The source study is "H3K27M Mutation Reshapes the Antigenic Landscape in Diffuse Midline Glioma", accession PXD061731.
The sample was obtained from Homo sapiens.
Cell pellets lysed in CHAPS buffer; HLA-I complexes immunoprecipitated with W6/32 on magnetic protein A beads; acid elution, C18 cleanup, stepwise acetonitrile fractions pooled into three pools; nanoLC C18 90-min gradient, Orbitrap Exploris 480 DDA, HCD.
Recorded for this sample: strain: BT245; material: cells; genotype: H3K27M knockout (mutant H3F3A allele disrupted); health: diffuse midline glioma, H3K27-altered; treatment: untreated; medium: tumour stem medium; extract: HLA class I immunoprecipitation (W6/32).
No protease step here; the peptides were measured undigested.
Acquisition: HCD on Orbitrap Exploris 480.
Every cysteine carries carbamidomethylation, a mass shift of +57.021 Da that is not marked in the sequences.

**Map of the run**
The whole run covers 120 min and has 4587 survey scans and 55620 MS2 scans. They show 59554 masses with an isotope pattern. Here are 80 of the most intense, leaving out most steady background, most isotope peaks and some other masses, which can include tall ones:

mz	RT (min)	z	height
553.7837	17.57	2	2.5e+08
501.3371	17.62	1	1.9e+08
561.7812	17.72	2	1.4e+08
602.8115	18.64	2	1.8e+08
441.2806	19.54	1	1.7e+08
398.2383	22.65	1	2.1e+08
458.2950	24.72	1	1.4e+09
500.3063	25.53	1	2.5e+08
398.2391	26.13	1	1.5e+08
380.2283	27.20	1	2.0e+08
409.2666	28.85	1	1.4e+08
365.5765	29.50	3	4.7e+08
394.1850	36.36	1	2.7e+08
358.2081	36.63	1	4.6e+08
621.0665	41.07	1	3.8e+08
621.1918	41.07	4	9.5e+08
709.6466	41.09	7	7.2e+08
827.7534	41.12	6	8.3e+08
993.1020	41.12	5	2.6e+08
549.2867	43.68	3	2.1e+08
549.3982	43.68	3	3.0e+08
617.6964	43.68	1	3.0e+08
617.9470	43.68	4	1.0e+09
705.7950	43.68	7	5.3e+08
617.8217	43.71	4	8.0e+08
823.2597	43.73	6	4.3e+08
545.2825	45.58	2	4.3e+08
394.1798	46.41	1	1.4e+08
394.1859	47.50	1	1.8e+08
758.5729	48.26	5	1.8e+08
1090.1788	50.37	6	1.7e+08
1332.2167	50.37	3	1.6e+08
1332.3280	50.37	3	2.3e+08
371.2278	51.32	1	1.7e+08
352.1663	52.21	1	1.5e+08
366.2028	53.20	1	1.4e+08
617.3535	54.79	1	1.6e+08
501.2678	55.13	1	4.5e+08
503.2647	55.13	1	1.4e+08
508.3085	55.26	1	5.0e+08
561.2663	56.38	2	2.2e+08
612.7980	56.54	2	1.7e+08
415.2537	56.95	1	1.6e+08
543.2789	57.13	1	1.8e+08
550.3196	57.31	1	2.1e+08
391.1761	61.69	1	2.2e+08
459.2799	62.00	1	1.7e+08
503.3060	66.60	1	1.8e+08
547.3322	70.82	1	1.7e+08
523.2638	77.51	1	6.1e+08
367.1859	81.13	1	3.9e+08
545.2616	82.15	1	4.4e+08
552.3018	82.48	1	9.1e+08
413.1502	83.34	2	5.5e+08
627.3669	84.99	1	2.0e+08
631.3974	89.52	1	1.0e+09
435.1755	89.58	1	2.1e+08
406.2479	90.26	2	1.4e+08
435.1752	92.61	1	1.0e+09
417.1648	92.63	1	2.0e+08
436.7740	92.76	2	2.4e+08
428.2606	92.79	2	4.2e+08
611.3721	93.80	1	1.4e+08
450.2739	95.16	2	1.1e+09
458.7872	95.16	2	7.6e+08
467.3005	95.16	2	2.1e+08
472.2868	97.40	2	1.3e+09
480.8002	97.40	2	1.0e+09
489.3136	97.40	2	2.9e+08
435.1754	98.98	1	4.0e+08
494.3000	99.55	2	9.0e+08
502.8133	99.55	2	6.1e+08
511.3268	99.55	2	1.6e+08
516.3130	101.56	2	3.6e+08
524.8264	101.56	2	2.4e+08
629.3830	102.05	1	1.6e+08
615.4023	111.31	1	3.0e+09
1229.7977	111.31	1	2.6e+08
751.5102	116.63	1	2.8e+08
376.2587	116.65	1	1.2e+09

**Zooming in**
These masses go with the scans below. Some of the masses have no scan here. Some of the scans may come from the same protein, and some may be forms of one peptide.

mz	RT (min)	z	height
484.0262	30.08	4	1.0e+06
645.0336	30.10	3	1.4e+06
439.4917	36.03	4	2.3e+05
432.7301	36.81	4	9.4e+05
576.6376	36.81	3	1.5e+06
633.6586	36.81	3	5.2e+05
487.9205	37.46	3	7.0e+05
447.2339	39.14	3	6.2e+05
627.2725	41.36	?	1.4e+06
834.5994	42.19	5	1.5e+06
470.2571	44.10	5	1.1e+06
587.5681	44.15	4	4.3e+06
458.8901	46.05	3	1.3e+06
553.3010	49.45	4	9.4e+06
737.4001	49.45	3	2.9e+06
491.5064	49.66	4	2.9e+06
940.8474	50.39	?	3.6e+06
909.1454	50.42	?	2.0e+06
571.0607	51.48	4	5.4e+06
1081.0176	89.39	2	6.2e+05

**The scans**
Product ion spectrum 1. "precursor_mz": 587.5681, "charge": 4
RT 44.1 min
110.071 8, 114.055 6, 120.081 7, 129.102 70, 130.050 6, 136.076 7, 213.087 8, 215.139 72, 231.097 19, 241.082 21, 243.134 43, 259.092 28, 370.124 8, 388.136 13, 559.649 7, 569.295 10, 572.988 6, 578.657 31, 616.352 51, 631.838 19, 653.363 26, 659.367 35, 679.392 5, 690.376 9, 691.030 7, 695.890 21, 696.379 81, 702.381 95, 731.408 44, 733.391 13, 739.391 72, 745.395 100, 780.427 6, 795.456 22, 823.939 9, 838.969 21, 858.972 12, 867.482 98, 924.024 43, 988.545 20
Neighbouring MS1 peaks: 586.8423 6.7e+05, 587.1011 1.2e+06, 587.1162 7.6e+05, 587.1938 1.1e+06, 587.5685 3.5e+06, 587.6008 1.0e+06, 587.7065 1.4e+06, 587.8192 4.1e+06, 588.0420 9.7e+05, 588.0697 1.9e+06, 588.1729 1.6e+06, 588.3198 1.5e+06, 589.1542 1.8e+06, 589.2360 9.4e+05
Assignment: IEEELGSKAKFAGRNFRNPLA (confident, 99%)
Peak annotations: [(631.838, "y11(2+)"), (695.890, "y12(2+)"), (731.408, "y13(2+)"), (795.456, "y14(2+)"), (838.969, "y15(2+)"), (559.649, "y15(3+)"), (867.482, "y16(2+)"), (578.657, "y16(3+)"), (924.024, "y17(2+)"), (616.352, "y17(3+)"), (988.545, "y18(2+)"), (659.367, "y18(3+)"), (702.381, "y19(3+)"), (745.395, "y20(3+)"), (243.134, "b2"), (858.972, "y16-NH3(2+)"), (215.139, "a2"), (231.097, "int EE-CO"), (241.082, "int EE-H2O"), (259.092, "int EE"), (370.124, "int EEE-H2O"), (388.136, "int EEE"), (120.081, "imm(F)")]

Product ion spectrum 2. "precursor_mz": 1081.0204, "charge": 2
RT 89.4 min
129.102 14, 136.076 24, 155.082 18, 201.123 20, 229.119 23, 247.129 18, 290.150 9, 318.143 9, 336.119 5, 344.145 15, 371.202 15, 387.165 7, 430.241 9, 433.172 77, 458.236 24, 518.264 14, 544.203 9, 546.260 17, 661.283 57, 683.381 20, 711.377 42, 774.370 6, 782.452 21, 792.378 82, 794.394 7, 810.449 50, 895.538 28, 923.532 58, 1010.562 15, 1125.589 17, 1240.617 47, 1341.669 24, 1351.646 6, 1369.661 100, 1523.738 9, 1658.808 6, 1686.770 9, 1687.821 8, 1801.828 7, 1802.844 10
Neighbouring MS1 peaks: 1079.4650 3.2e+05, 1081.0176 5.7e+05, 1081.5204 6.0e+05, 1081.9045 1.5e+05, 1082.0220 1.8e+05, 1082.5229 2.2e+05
Assignment: (ac)-ATRSPGVVISDDEPGYDLDL (confident, 99%)
Peak annotations: [(247.129, "y2"), (792.378, "y7"), (371.202, "b3"), (458.236, "b4"), (711.377, "b7"), (810.449, "b8"), (923.532, "b9"), (1010.562, "b10"), (1125.589, "b11"), (1240.617, "b12"), (1369.661, "b13"), (1523.738, "b15"), (1801.828, "b17"), (229.119, "y2-H2O"), (774.370, "y7-H2O"), (1351.646, "b13-H2O"), (430.241, "a4"), (683.381, "a7"), (782.452, "a8"), (895.538, "a9"), (1341.669, "a13"), (155.082, "int PG"), (201.123, "int IS"), (318.143, "int PGY"), (336.119, "int GYD"), (344.145, "int DLD"), (433.172, "int PGYD"), (546.260, "int PGYDL"), (661.283, "int PGYDLD"), (136.076, "imm(Y)"), (1802.844, "b17 iso1")]

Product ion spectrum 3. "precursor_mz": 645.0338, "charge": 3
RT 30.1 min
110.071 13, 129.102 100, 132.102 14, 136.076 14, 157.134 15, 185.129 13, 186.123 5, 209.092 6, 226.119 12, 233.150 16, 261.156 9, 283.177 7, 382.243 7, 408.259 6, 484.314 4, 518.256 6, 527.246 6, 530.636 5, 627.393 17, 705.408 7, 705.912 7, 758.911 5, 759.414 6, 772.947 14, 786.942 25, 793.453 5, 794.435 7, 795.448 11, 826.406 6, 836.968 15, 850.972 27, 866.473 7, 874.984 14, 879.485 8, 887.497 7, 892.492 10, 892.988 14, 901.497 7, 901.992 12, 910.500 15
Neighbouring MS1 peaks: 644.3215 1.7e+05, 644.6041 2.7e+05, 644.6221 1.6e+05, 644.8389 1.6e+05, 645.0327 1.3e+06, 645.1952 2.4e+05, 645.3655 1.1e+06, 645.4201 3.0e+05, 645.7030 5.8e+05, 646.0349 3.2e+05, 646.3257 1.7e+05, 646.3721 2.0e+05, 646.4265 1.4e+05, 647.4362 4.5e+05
Assignment: IAYLVGRKRSHAGYQTI (probable, 90%)
Peak annotations: [(132.102, "y1"), (233.150, "y2"), (793.453, "y14(2+)"), (874.984, "y15(2+)"), (910.500, "y16(2+)"), (185.129, "b2"), (705.408, "b13(2+)"), (786.942, "b14(2+)"), (850.972, "b15(2+)"), (901.497, "b16(2+)"), (866.473, "y15-NH3(2+)"), (901.992, "y16-NH3(2+)"), (892.492, "b16-H2O(2+)"), (892.988, "b16-NH3(2+)"), (157.134, "a2"), (110.071, "imm(H)"), (136.076, "imm(Y)"), (705.912, "b13(2+) iso1")]

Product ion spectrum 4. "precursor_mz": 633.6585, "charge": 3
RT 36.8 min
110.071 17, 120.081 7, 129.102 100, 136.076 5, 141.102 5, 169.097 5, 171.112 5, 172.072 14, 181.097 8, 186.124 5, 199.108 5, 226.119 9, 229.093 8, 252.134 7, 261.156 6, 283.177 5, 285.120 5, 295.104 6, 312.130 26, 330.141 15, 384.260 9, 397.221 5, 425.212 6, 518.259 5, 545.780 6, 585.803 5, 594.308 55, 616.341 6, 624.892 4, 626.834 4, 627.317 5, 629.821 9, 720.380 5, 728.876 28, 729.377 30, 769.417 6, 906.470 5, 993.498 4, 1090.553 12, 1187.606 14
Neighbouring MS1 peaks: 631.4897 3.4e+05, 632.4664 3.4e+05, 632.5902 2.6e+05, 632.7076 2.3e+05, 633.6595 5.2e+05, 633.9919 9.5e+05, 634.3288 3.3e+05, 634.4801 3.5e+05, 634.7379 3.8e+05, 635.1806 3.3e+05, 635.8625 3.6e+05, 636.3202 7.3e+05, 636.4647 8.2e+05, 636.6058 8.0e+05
Assignment: NGGTIPTAPPSHTGRHLW (confident, 99%)
Peak annotations: [(769.417, "y6"), (1090.553, "y9"), (545.780, "y9(2+)"), (1187.606, "y10"), (594.308, "y10(2+)"), (629.821, "y11(2+)"), (728.876, "y13(2+)"), (172.072, "b2"), (229.093, "b3"), (330.141, "b4"), (906.470, "b10"), (993.498, "b11"), (312.130, "b4-H2O"), (425.212, "b5-H2O"), (141.102, "int AP-CO"), (169.097, "int AP"), (171.112, "int PT-CO"), (181.097, "int PT-H2O"), (199.108, "int PT"), (110.071, "imm(H)"), (729.377, "y13(2+) iso1")]

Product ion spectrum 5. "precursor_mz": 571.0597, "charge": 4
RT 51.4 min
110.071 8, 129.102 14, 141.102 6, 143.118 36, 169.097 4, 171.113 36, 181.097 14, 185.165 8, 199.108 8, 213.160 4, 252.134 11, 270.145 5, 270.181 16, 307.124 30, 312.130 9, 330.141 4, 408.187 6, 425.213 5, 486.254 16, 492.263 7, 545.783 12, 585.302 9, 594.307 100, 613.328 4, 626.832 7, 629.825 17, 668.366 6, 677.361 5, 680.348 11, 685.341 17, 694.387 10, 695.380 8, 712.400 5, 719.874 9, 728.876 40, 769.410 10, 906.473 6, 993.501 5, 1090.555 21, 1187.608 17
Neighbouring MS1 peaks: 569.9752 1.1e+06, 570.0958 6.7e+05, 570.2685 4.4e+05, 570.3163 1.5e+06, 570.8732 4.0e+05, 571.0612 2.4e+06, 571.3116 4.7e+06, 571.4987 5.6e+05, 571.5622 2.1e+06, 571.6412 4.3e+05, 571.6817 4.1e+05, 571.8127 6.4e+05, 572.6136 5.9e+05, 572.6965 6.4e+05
Relative to scan 4, the neutral mass is about 382.26 Da heavier. Shared peaks include that scan's y6, y9, y9(2+), y10, y10(2+), y11(2+) and y13(2+). Shifted by that mass: scan 4's b4 to 712.400 (b8 here).
Assignment: AVVLNGGTIPTAPPSHTGRHLW (confident, 99%)
Peak annotations: [(668.366, "y5"), (769.410, "y6"), (906.473, "y7"), (993.501, "y8"), (1090.555, "y9"), (545.783, "y9(2+)"), (1187.608, "y10"), (594.307, "y10(2+)"), (629.825, "y11(2+)"), (680.348, "y12(2+)"), (728.876, "y13(2+)"), (486.254, "y13(3+)"), (171.113, "b2"), (270.181, "b3"), (712.400, "b8"), (585.302, "y10-H2O(2+)"), (719.874, "y13-H2O(2+)"), (694.387, "b8-H2O"), (695.380, "b8-NH3"), (143.118, "a2"), (141.102, "int AP-CO"), (169.097, "int AP"), (181.097, "int PT-H2O"), (185.165, "int VL-CO"), (199.108, "int PT"), (213.160, "int VL"), (252.134, "int PTA-H2O"), (270.145, "int PTA"), (330.141, "int NGGT"), (110.071, "imm(H)")]

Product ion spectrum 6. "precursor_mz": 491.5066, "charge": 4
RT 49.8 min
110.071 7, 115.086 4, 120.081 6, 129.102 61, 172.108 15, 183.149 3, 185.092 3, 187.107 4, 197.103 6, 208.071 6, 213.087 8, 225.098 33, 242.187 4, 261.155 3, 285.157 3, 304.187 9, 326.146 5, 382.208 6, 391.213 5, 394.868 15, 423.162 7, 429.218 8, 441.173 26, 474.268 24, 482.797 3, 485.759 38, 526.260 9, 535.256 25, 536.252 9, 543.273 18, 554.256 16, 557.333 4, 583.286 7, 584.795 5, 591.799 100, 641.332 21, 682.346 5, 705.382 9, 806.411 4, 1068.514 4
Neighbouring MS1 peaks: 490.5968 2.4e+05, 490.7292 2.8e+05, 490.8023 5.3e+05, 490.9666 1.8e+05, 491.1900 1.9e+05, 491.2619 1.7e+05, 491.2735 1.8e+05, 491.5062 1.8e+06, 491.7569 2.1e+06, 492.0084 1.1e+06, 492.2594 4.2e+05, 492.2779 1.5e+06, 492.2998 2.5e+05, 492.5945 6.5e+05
Assignment: SHTDIKVPDFSEYRRL (confident, 99%)
Peak annotations: [(304.187, "y4(2+)"), (485.759, "y7(2+)"), (543.273, "y8(2+)"), (591.799, "y9(2+)"), (394.868, "y9(3+)"), (641.332, "y10(2+)"), (705.382, "y11(2+)"), (225.098, "b2"), (326.146, "b3"), (441.173, "b4"), (554.256, "b5"), (682.346, "b6"), (391.213, "b7(2+)"), (806.411, "y6-NH3"), (1068.514, "y8-NH3"), (583.286, "y9-NH3(2+)"), (423.162, "b4-H2O"), (536.252, "b5-H2O"), (382.208, "b7-H2O(2+)"), (197.103, "a2"), (526.260, "a5"), (185.092, "int PD-CO"), (213.087, "int PD"), (242.187, "int IK"), (110.071, "imm(H)"), (120.081, "imm(F)")]

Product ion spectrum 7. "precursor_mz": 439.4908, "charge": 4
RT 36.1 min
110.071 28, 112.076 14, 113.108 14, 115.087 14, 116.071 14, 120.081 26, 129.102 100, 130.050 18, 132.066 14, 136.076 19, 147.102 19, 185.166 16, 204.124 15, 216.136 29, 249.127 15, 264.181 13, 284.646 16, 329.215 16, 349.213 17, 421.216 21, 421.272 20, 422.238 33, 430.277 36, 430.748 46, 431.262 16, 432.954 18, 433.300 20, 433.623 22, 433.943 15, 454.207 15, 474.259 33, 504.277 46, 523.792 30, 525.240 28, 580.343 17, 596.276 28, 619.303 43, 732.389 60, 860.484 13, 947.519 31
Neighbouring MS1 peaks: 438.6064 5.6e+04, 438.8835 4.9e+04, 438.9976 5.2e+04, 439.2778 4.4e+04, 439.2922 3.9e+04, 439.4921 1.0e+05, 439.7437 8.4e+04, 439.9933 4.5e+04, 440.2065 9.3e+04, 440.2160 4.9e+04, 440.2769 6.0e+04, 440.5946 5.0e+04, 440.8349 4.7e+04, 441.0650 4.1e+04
Assignment: STHQAAIVSKIDSRLE (confident, 99%)
Peak annotations: [(504.277, "y4"), (619.303, "y5"), (732.389, "y6"), (860.484, "y7"), (430.748, "y7(2+)"), (947.519, "y8"), (474.259, "y8(2+)"), (523.792, "y9(2+)"), (580.343, "y10(2+)"), (454.207, "b4"), (525.240, "b5"), (596.276, "b6"), (130.050, "y1-H2O"), (422.238, "y7-NH3(2+)"), (216.136, "int SK"), (110.071, "imm(H)")]

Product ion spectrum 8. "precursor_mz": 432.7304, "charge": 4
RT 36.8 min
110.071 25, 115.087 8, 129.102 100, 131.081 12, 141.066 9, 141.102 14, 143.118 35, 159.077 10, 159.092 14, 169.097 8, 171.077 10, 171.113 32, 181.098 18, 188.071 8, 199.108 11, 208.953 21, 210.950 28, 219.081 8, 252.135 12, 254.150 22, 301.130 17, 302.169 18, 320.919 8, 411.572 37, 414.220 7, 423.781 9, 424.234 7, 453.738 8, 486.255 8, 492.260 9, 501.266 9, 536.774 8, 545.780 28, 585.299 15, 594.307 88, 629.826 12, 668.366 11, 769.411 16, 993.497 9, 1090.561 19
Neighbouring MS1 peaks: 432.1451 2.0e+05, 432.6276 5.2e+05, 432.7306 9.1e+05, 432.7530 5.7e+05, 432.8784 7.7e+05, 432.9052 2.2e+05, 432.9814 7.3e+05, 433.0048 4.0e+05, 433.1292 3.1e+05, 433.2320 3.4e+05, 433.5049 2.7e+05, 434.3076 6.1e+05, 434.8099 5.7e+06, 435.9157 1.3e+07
Against scan 4, the neutral mass is about 171.06 Da lighter. Recurring here: scan 4's y6, y9, y9(2+), y10(2+) and y11(2+). Shifted by that mass: that scan's b4 to 159.077 (b2 here).
Assignment: GTIPTAPPSHTGRHLW (confident, 99%)
Peak annotations: [(668.366, "y5"), (769.411, "y6"), (453.738, "y7(2+)"), (993.497, "y8"), (1090.561, "y9"), (545.780, "y9(2+)"), (594.307, "y10(2+)"), (629.826, "y11(2+)"), (486.255, "y13(3+)"), (159.077, "b2"), (536.774, "y9-H2O(2+)"), (585.299, "y10-H2O(2+)"), (141.066, "b2-H2O"), (254.150, "b3-H2O"), (131.081, "a2"), (141.102, "int AP-CO"), (169.097, "int AP"), (171.113, "int PT-CO"), (181.098, "int PT-H2O"), (199.108, "int PT"), (110.071, "imm(H)"), (159.092, "imm(W)")]

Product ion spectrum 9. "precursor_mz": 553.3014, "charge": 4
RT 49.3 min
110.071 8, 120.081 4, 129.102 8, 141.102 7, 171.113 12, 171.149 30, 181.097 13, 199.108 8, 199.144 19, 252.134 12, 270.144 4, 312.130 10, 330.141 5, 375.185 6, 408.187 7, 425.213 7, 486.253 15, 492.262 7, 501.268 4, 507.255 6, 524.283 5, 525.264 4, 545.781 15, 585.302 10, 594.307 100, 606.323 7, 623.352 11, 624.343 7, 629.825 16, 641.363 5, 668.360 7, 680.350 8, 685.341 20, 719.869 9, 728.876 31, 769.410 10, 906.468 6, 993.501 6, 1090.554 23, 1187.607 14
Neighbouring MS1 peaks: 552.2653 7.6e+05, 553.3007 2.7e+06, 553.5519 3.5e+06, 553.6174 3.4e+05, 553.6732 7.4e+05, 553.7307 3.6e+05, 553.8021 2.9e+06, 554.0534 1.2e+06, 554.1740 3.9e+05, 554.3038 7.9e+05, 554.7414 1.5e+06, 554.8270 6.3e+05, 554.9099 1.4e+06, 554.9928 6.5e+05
Relative to scan 5, this peptide measures about 71.03 Da lighter. The peaks in common include scan 5's y9, y9(2+), y10, y10(2+), y11(2+), y12(2+), y13(2+) and y13(3+). Moved by the same mass: that scan's b3 to 199.144 (b2 here), b8 to 641.363 (b7 here).
Assignment: VVLNGGTIPTAPPSHTGRHLW (confident, 99%)
Peak annotations: [(668.360, "y5"), (769.410, "y6"), (906.468, "y7"), (993.501, "y8"), (1090.554, "y9"), (545.781, "y9(2+)"), (1187.607, "y10"), (594.307, "y10(2+)"), (629.825, "y11(2+)"), (680.350, "y12(2+)"), (728.876, "y13(2+)"), (486.253, "y13(3+)"), (199.144, "b2"), (641.363, "b7"), (585.302, "y10-H2O(2+)"), (719.869, "y13-H2O(2+)"), (623.352, "b7-H2O"), (171.149, "a2"), (171.113, "int PT-CO"), (181.097, "int PT-H2O"), (199.108, "int PT"), (252.134, "int PTA-H2O"), (270.144, "int PTA"), (330.141, "int NGGT"), (110.071, "imm(H)")]

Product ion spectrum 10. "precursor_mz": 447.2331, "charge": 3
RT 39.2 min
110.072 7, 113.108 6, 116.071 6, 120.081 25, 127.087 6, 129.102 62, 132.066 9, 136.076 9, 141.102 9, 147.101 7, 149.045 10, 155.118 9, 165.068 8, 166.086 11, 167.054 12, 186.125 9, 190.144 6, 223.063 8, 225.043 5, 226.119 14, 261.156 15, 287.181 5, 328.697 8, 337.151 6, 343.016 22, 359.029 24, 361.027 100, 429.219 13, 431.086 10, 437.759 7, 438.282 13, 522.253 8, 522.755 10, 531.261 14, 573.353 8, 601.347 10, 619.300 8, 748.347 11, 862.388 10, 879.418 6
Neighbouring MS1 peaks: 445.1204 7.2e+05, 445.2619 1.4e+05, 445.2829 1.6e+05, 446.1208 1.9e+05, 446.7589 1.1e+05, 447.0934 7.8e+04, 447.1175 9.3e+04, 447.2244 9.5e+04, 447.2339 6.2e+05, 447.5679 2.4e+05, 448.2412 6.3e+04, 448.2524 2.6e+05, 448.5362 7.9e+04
Assignment: LPRAYMENKAF (probable, 90%)
Peak annotations: [(166.086, "y1"), (438.282, "b4"), (601.347, "b5"), (573.353, "a5"), (120.081, "imm(F)"), (136.076, "imm(Y)")]

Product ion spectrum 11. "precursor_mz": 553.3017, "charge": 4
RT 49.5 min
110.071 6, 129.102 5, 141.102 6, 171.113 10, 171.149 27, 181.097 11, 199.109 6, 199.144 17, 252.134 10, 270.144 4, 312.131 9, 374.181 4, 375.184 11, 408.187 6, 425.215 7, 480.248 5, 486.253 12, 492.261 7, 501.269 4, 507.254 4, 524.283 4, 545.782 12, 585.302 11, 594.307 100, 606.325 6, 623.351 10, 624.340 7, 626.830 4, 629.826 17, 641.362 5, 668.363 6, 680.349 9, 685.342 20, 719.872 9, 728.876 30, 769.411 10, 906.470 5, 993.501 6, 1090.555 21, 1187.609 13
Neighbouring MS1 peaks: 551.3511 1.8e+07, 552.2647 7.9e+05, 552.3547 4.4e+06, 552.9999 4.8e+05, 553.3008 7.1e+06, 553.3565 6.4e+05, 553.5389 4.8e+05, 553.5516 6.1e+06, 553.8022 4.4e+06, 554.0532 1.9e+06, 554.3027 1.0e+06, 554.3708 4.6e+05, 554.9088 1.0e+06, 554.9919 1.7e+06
Same precursor as scan 9 and at about the same time. Shared peaks include scan 9's y9, y9(2+), y10, y10(2+), y11(2+), y12(2+), y13(2+) and y13(3+).
Assignment: VVLNGGTIPTAPPSHTGRHLW (confident, 99%)
Peak annotations: [(668.363, "y5"), (769.411, "y6"), (906.470, "y7"), (993.501, "y8"), (1090.555, "y9"), (545.782, "y9(2+)"), (1187.609, "y10"), (594.307, "y10(2+)"), (629.826, "y11(2+)"), (680.349, "y12(2+)"), (728.876, "y13(2+)"), (486.253, "y13(3+)"), (199.144, "b2"), (641.362, "b7"), (585.302, "y10-H2O(2+)"), (719.872, "y13-H2O(2+)"), (623.351, "b7-H2O"), (624.340, "b7-NH3"), (171.149, "a2"), (171.113, "int PT-CO"), (181.097, "int PT-H2O"), (199.109, "int PT"), (252.134, "int PTA-H2O"), (270.144, "int PTA"), (110.071, "imm(H)")]

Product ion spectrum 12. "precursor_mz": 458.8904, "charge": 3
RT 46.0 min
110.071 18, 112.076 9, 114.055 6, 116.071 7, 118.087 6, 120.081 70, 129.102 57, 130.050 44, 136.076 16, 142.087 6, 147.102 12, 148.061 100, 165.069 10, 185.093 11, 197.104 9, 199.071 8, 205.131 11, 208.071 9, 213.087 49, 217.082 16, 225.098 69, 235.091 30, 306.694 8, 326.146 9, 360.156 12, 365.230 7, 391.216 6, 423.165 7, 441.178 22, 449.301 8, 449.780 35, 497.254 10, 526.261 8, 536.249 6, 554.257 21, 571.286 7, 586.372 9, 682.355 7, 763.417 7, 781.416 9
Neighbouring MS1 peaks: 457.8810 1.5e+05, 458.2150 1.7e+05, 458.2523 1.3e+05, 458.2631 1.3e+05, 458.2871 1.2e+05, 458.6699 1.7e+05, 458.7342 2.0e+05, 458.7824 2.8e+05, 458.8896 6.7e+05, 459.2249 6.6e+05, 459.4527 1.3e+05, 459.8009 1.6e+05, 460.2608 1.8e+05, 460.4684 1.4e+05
Against scan 6, this peptide measures about 588.35 Da lighter. Shared peaks include that scan's b2, b3, b4, b5, b6 and b7(2+).
Assignment: SHTDIKVPDFSE (confident, 99%)
Peak annotations: [(148.061, "y1"), (235.091, "y2"), (225.098, "b2"), (326.146, "b3"), (441.178, "b4"), (554.257, "b5"), (682.355, "b6"), (781.416, "b7"), (391.216, "b7(2+)"), (497.254, "b9(2+)"), (130.050, "y1-H2O"), (217.082, "y2-H2O"), (423.165, "b4-H2O"), (536.249, "b5-H2O"), (763.417, "b7-H2O"), (197.104, "a2"), (526.261, "a5"), (185.093, "int PD-CO"), (213.087, "int PD"), (360.156, "int PDF"), (110.071, "imm(H)"), (120.081, "imm(F)")]

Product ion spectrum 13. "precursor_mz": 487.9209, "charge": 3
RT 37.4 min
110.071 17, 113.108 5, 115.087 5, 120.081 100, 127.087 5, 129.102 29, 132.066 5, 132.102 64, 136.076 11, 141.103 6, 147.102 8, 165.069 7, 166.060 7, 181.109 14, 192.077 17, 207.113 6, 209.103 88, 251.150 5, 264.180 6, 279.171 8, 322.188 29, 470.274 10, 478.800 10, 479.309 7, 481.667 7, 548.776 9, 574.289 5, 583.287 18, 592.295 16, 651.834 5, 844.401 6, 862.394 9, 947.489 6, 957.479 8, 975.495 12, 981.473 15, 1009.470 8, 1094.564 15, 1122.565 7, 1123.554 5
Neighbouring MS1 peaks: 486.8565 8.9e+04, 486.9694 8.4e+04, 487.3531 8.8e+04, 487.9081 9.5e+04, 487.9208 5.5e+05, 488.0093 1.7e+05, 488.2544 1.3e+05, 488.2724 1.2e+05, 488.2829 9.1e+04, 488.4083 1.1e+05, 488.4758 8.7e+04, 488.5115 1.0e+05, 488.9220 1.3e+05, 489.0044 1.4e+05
Assignment: AHLGGGSTSRATSFL (probable, 90%)
Peak annotations: [(132.102, "y1"), (279.171, "y2"), (209.103, "b2"), (322.188, "b3"), (548.776, "b12(2+)"), (592.295, "b13(2+)"), (1122.565, "y12-H2O"), (583.287, "b13-H2O(2+)"), (181.109, "a2"), (251.150, "int HL"), (110.071, "imm(H)"), (120.081, "imm(F)")]

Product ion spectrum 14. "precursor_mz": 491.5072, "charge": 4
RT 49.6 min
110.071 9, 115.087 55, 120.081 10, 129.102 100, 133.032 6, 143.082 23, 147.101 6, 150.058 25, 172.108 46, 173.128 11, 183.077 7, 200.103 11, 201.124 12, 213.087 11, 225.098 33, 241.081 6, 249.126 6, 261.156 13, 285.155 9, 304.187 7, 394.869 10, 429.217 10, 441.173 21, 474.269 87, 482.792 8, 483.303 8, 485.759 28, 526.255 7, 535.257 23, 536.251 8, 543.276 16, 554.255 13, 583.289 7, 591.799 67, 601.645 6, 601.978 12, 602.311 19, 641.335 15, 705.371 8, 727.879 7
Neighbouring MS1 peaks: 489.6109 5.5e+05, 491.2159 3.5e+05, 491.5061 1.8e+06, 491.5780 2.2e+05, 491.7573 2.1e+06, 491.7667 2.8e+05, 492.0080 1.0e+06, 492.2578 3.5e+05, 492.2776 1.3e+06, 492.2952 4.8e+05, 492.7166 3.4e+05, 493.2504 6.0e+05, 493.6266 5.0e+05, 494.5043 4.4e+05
Same precursor as scan 6 and at about the same time. Recurring here: scan 6's b5, y4(2+), y7(2+), y8(2+), y9(2+), y9(3+), y10(2+) and y11(2+).
Assignment: SHTDIKVPDFSEYRRL (confident, 99%)
Peak annotations: [(304.187, "y4(2+)"), (485.759, "y7(2+)"), (543.276, "y8(2+)"), (591.799, "y9(2+)"), (394.869, "y9(3+)"), (641.335, "y10(2+)"), (705.371, "y11(2+)"), (225.098, "b2"), (441.173, "b4"), (554.255, "b5"), (583.289, "y9-NH3(2+)"), (536.251, "b5-H2O"), (110.071, "imm(H)"), (120.081, "imm(F)")]

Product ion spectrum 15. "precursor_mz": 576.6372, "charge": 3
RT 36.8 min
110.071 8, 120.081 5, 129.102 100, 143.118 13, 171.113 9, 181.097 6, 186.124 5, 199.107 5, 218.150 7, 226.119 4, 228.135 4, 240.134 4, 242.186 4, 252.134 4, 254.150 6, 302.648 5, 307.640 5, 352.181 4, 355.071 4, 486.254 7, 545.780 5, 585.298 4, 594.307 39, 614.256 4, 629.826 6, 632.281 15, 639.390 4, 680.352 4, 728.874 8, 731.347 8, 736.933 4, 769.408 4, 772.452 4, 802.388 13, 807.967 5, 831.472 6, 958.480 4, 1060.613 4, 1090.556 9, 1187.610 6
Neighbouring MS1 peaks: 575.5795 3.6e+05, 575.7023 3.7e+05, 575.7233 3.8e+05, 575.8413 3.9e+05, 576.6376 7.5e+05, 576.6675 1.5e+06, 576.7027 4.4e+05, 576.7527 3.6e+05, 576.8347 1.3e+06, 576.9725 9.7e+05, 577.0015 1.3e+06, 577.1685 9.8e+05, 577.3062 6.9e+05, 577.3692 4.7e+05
Same neutral mass as scan 8, in a different charge state and at about the same time. The peaks in common include scan 8's y6, y9, y9(2+), y10(2+), y11(2+) and y13(3+).
Assignment: GTIPTAPPSHTGRHLW (probable, 90%)
Peak annotations: [(769.408, "y6"), (1090.556, "y9"), (545.780, "y9(2+)"), (1187.610, "y10"), (594.307, "y10(2+)"), (629.826, "y11(2+)"), (680.352, "y12(2+)"), (728.874, "y13(2+)"), (486.254, "y13(3+)"), (585.298, "y10-H2O(2+)"), (254.150, "b3-H2O"), (110.071, "imm(H)")]

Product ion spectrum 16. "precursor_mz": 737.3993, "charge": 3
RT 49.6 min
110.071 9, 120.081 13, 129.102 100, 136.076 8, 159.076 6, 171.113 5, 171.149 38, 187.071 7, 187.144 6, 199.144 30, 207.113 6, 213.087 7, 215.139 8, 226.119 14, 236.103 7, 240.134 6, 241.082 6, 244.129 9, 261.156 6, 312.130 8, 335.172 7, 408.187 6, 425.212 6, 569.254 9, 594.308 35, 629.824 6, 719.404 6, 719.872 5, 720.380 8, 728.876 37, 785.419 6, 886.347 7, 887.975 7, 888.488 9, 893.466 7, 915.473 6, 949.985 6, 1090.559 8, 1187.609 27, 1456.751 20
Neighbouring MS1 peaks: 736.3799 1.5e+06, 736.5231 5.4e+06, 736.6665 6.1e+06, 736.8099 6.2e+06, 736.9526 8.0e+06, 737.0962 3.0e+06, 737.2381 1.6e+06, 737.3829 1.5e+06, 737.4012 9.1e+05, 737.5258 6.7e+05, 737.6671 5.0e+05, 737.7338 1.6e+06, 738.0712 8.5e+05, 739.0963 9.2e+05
Same neutral mass as scan 9, at another charge and at about the same time. The peaks in common include scan 9's b2, y9, y10, y10(2+), y11(2+) and y13(2+).
Assignment: VVLNGGTIPTAPPSHTGRHLW (probable, 90%)
Peak annotations: [(1090.559, "y9"), (1187.609, "y10"), (594.308, "y10(2+)"), (629.824, "y11(2+)"), (1456.751, "y13"), (728.876, "y13(2+)"), (785.419, "y14(2+)"), (949.985, "y18(2+)"), (199.144, "b2"), (719.872, "y13-H2O(2+)"), (171.149, "a2"), (159.076, "int GT"), (187.144, "int TI-CO"), (215.139, "int TI"), (110.071, "imm(H)"), (720.380, "y13-H2O(2+) iso1")]

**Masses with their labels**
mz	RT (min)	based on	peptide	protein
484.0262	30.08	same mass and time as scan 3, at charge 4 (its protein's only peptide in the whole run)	IAYLVGRKRSHAGYQTI	LAMP1 (rests on one peptide)
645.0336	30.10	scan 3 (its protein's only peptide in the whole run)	IAYLVGRKRSHAGYQTI	LAMP1 (rests on one peptide)
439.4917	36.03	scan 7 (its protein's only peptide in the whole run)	STHQAAIVSKIDSRLE	CALD1 (rests on one peptide)
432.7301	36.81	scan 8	GTIPTAPPSHTGRHLW	GPRC5B
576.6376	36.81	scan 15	GTIPTAPPSHTGRHLW	GPRC5B
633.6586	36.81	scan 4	NGGTIPTAPPSHTGRHLW	GPRC5B
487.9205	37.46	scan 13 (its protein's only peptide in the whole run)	AHLGGGSTSRATSFL	RPN1 (rests on one peptide)
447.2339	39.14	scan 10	LPRAYMENKAF	GPRC5B
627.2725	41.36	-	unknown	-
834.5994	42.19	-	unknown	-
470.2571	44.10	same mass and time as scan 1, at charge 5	IEEELGSKAKFAGRNFRNPLA	ENO1
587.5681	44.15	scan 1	IEEELGSKAKFAGRNFRNPLA	ENO1
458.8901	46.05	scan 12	SHTDIKVPDFSE	UQCRFS1P1 (or a close relative)
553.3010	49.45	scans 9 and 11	VVLNGGTIPTAPPSHTGRHLW	GPRC5B
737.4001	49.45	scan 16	VVLNGGTIPTAPPSHTGRHLW	GPRC5B
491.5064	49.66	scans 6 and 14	SHTDIKVPDFSEYRRL	UQCRFS1P1 (or a close relative)
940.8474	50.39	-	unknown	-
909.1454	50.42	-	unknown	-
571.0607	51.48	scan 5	AVVLNGGTIPTAPPSHTGRHLW	GPRC5B
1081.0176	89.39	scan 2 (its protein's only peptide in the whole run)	(ac)-ATRSPGVVISDDEPGYDLDL	HPRT1 (rests on one peptide)

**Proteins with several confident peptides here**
- Scans 4, 5, 8, 9, 10, 11, 15 and 16: 5 peptides of G-protein coupled receptor family C group 5 member B (GPRC5B, Q9NZH0). These scans cover residues 326-336 and 382-403 of its 403 residues.
- Scans 6, 12 and 14: 2 peptides of Putative cytochrome b-c1 complex subunit Rieske-like protein 1 (UQCRFS1P1, P0C7P4). These scans cover residues 88-103 of its 283 residues. Each could also come from a close relative.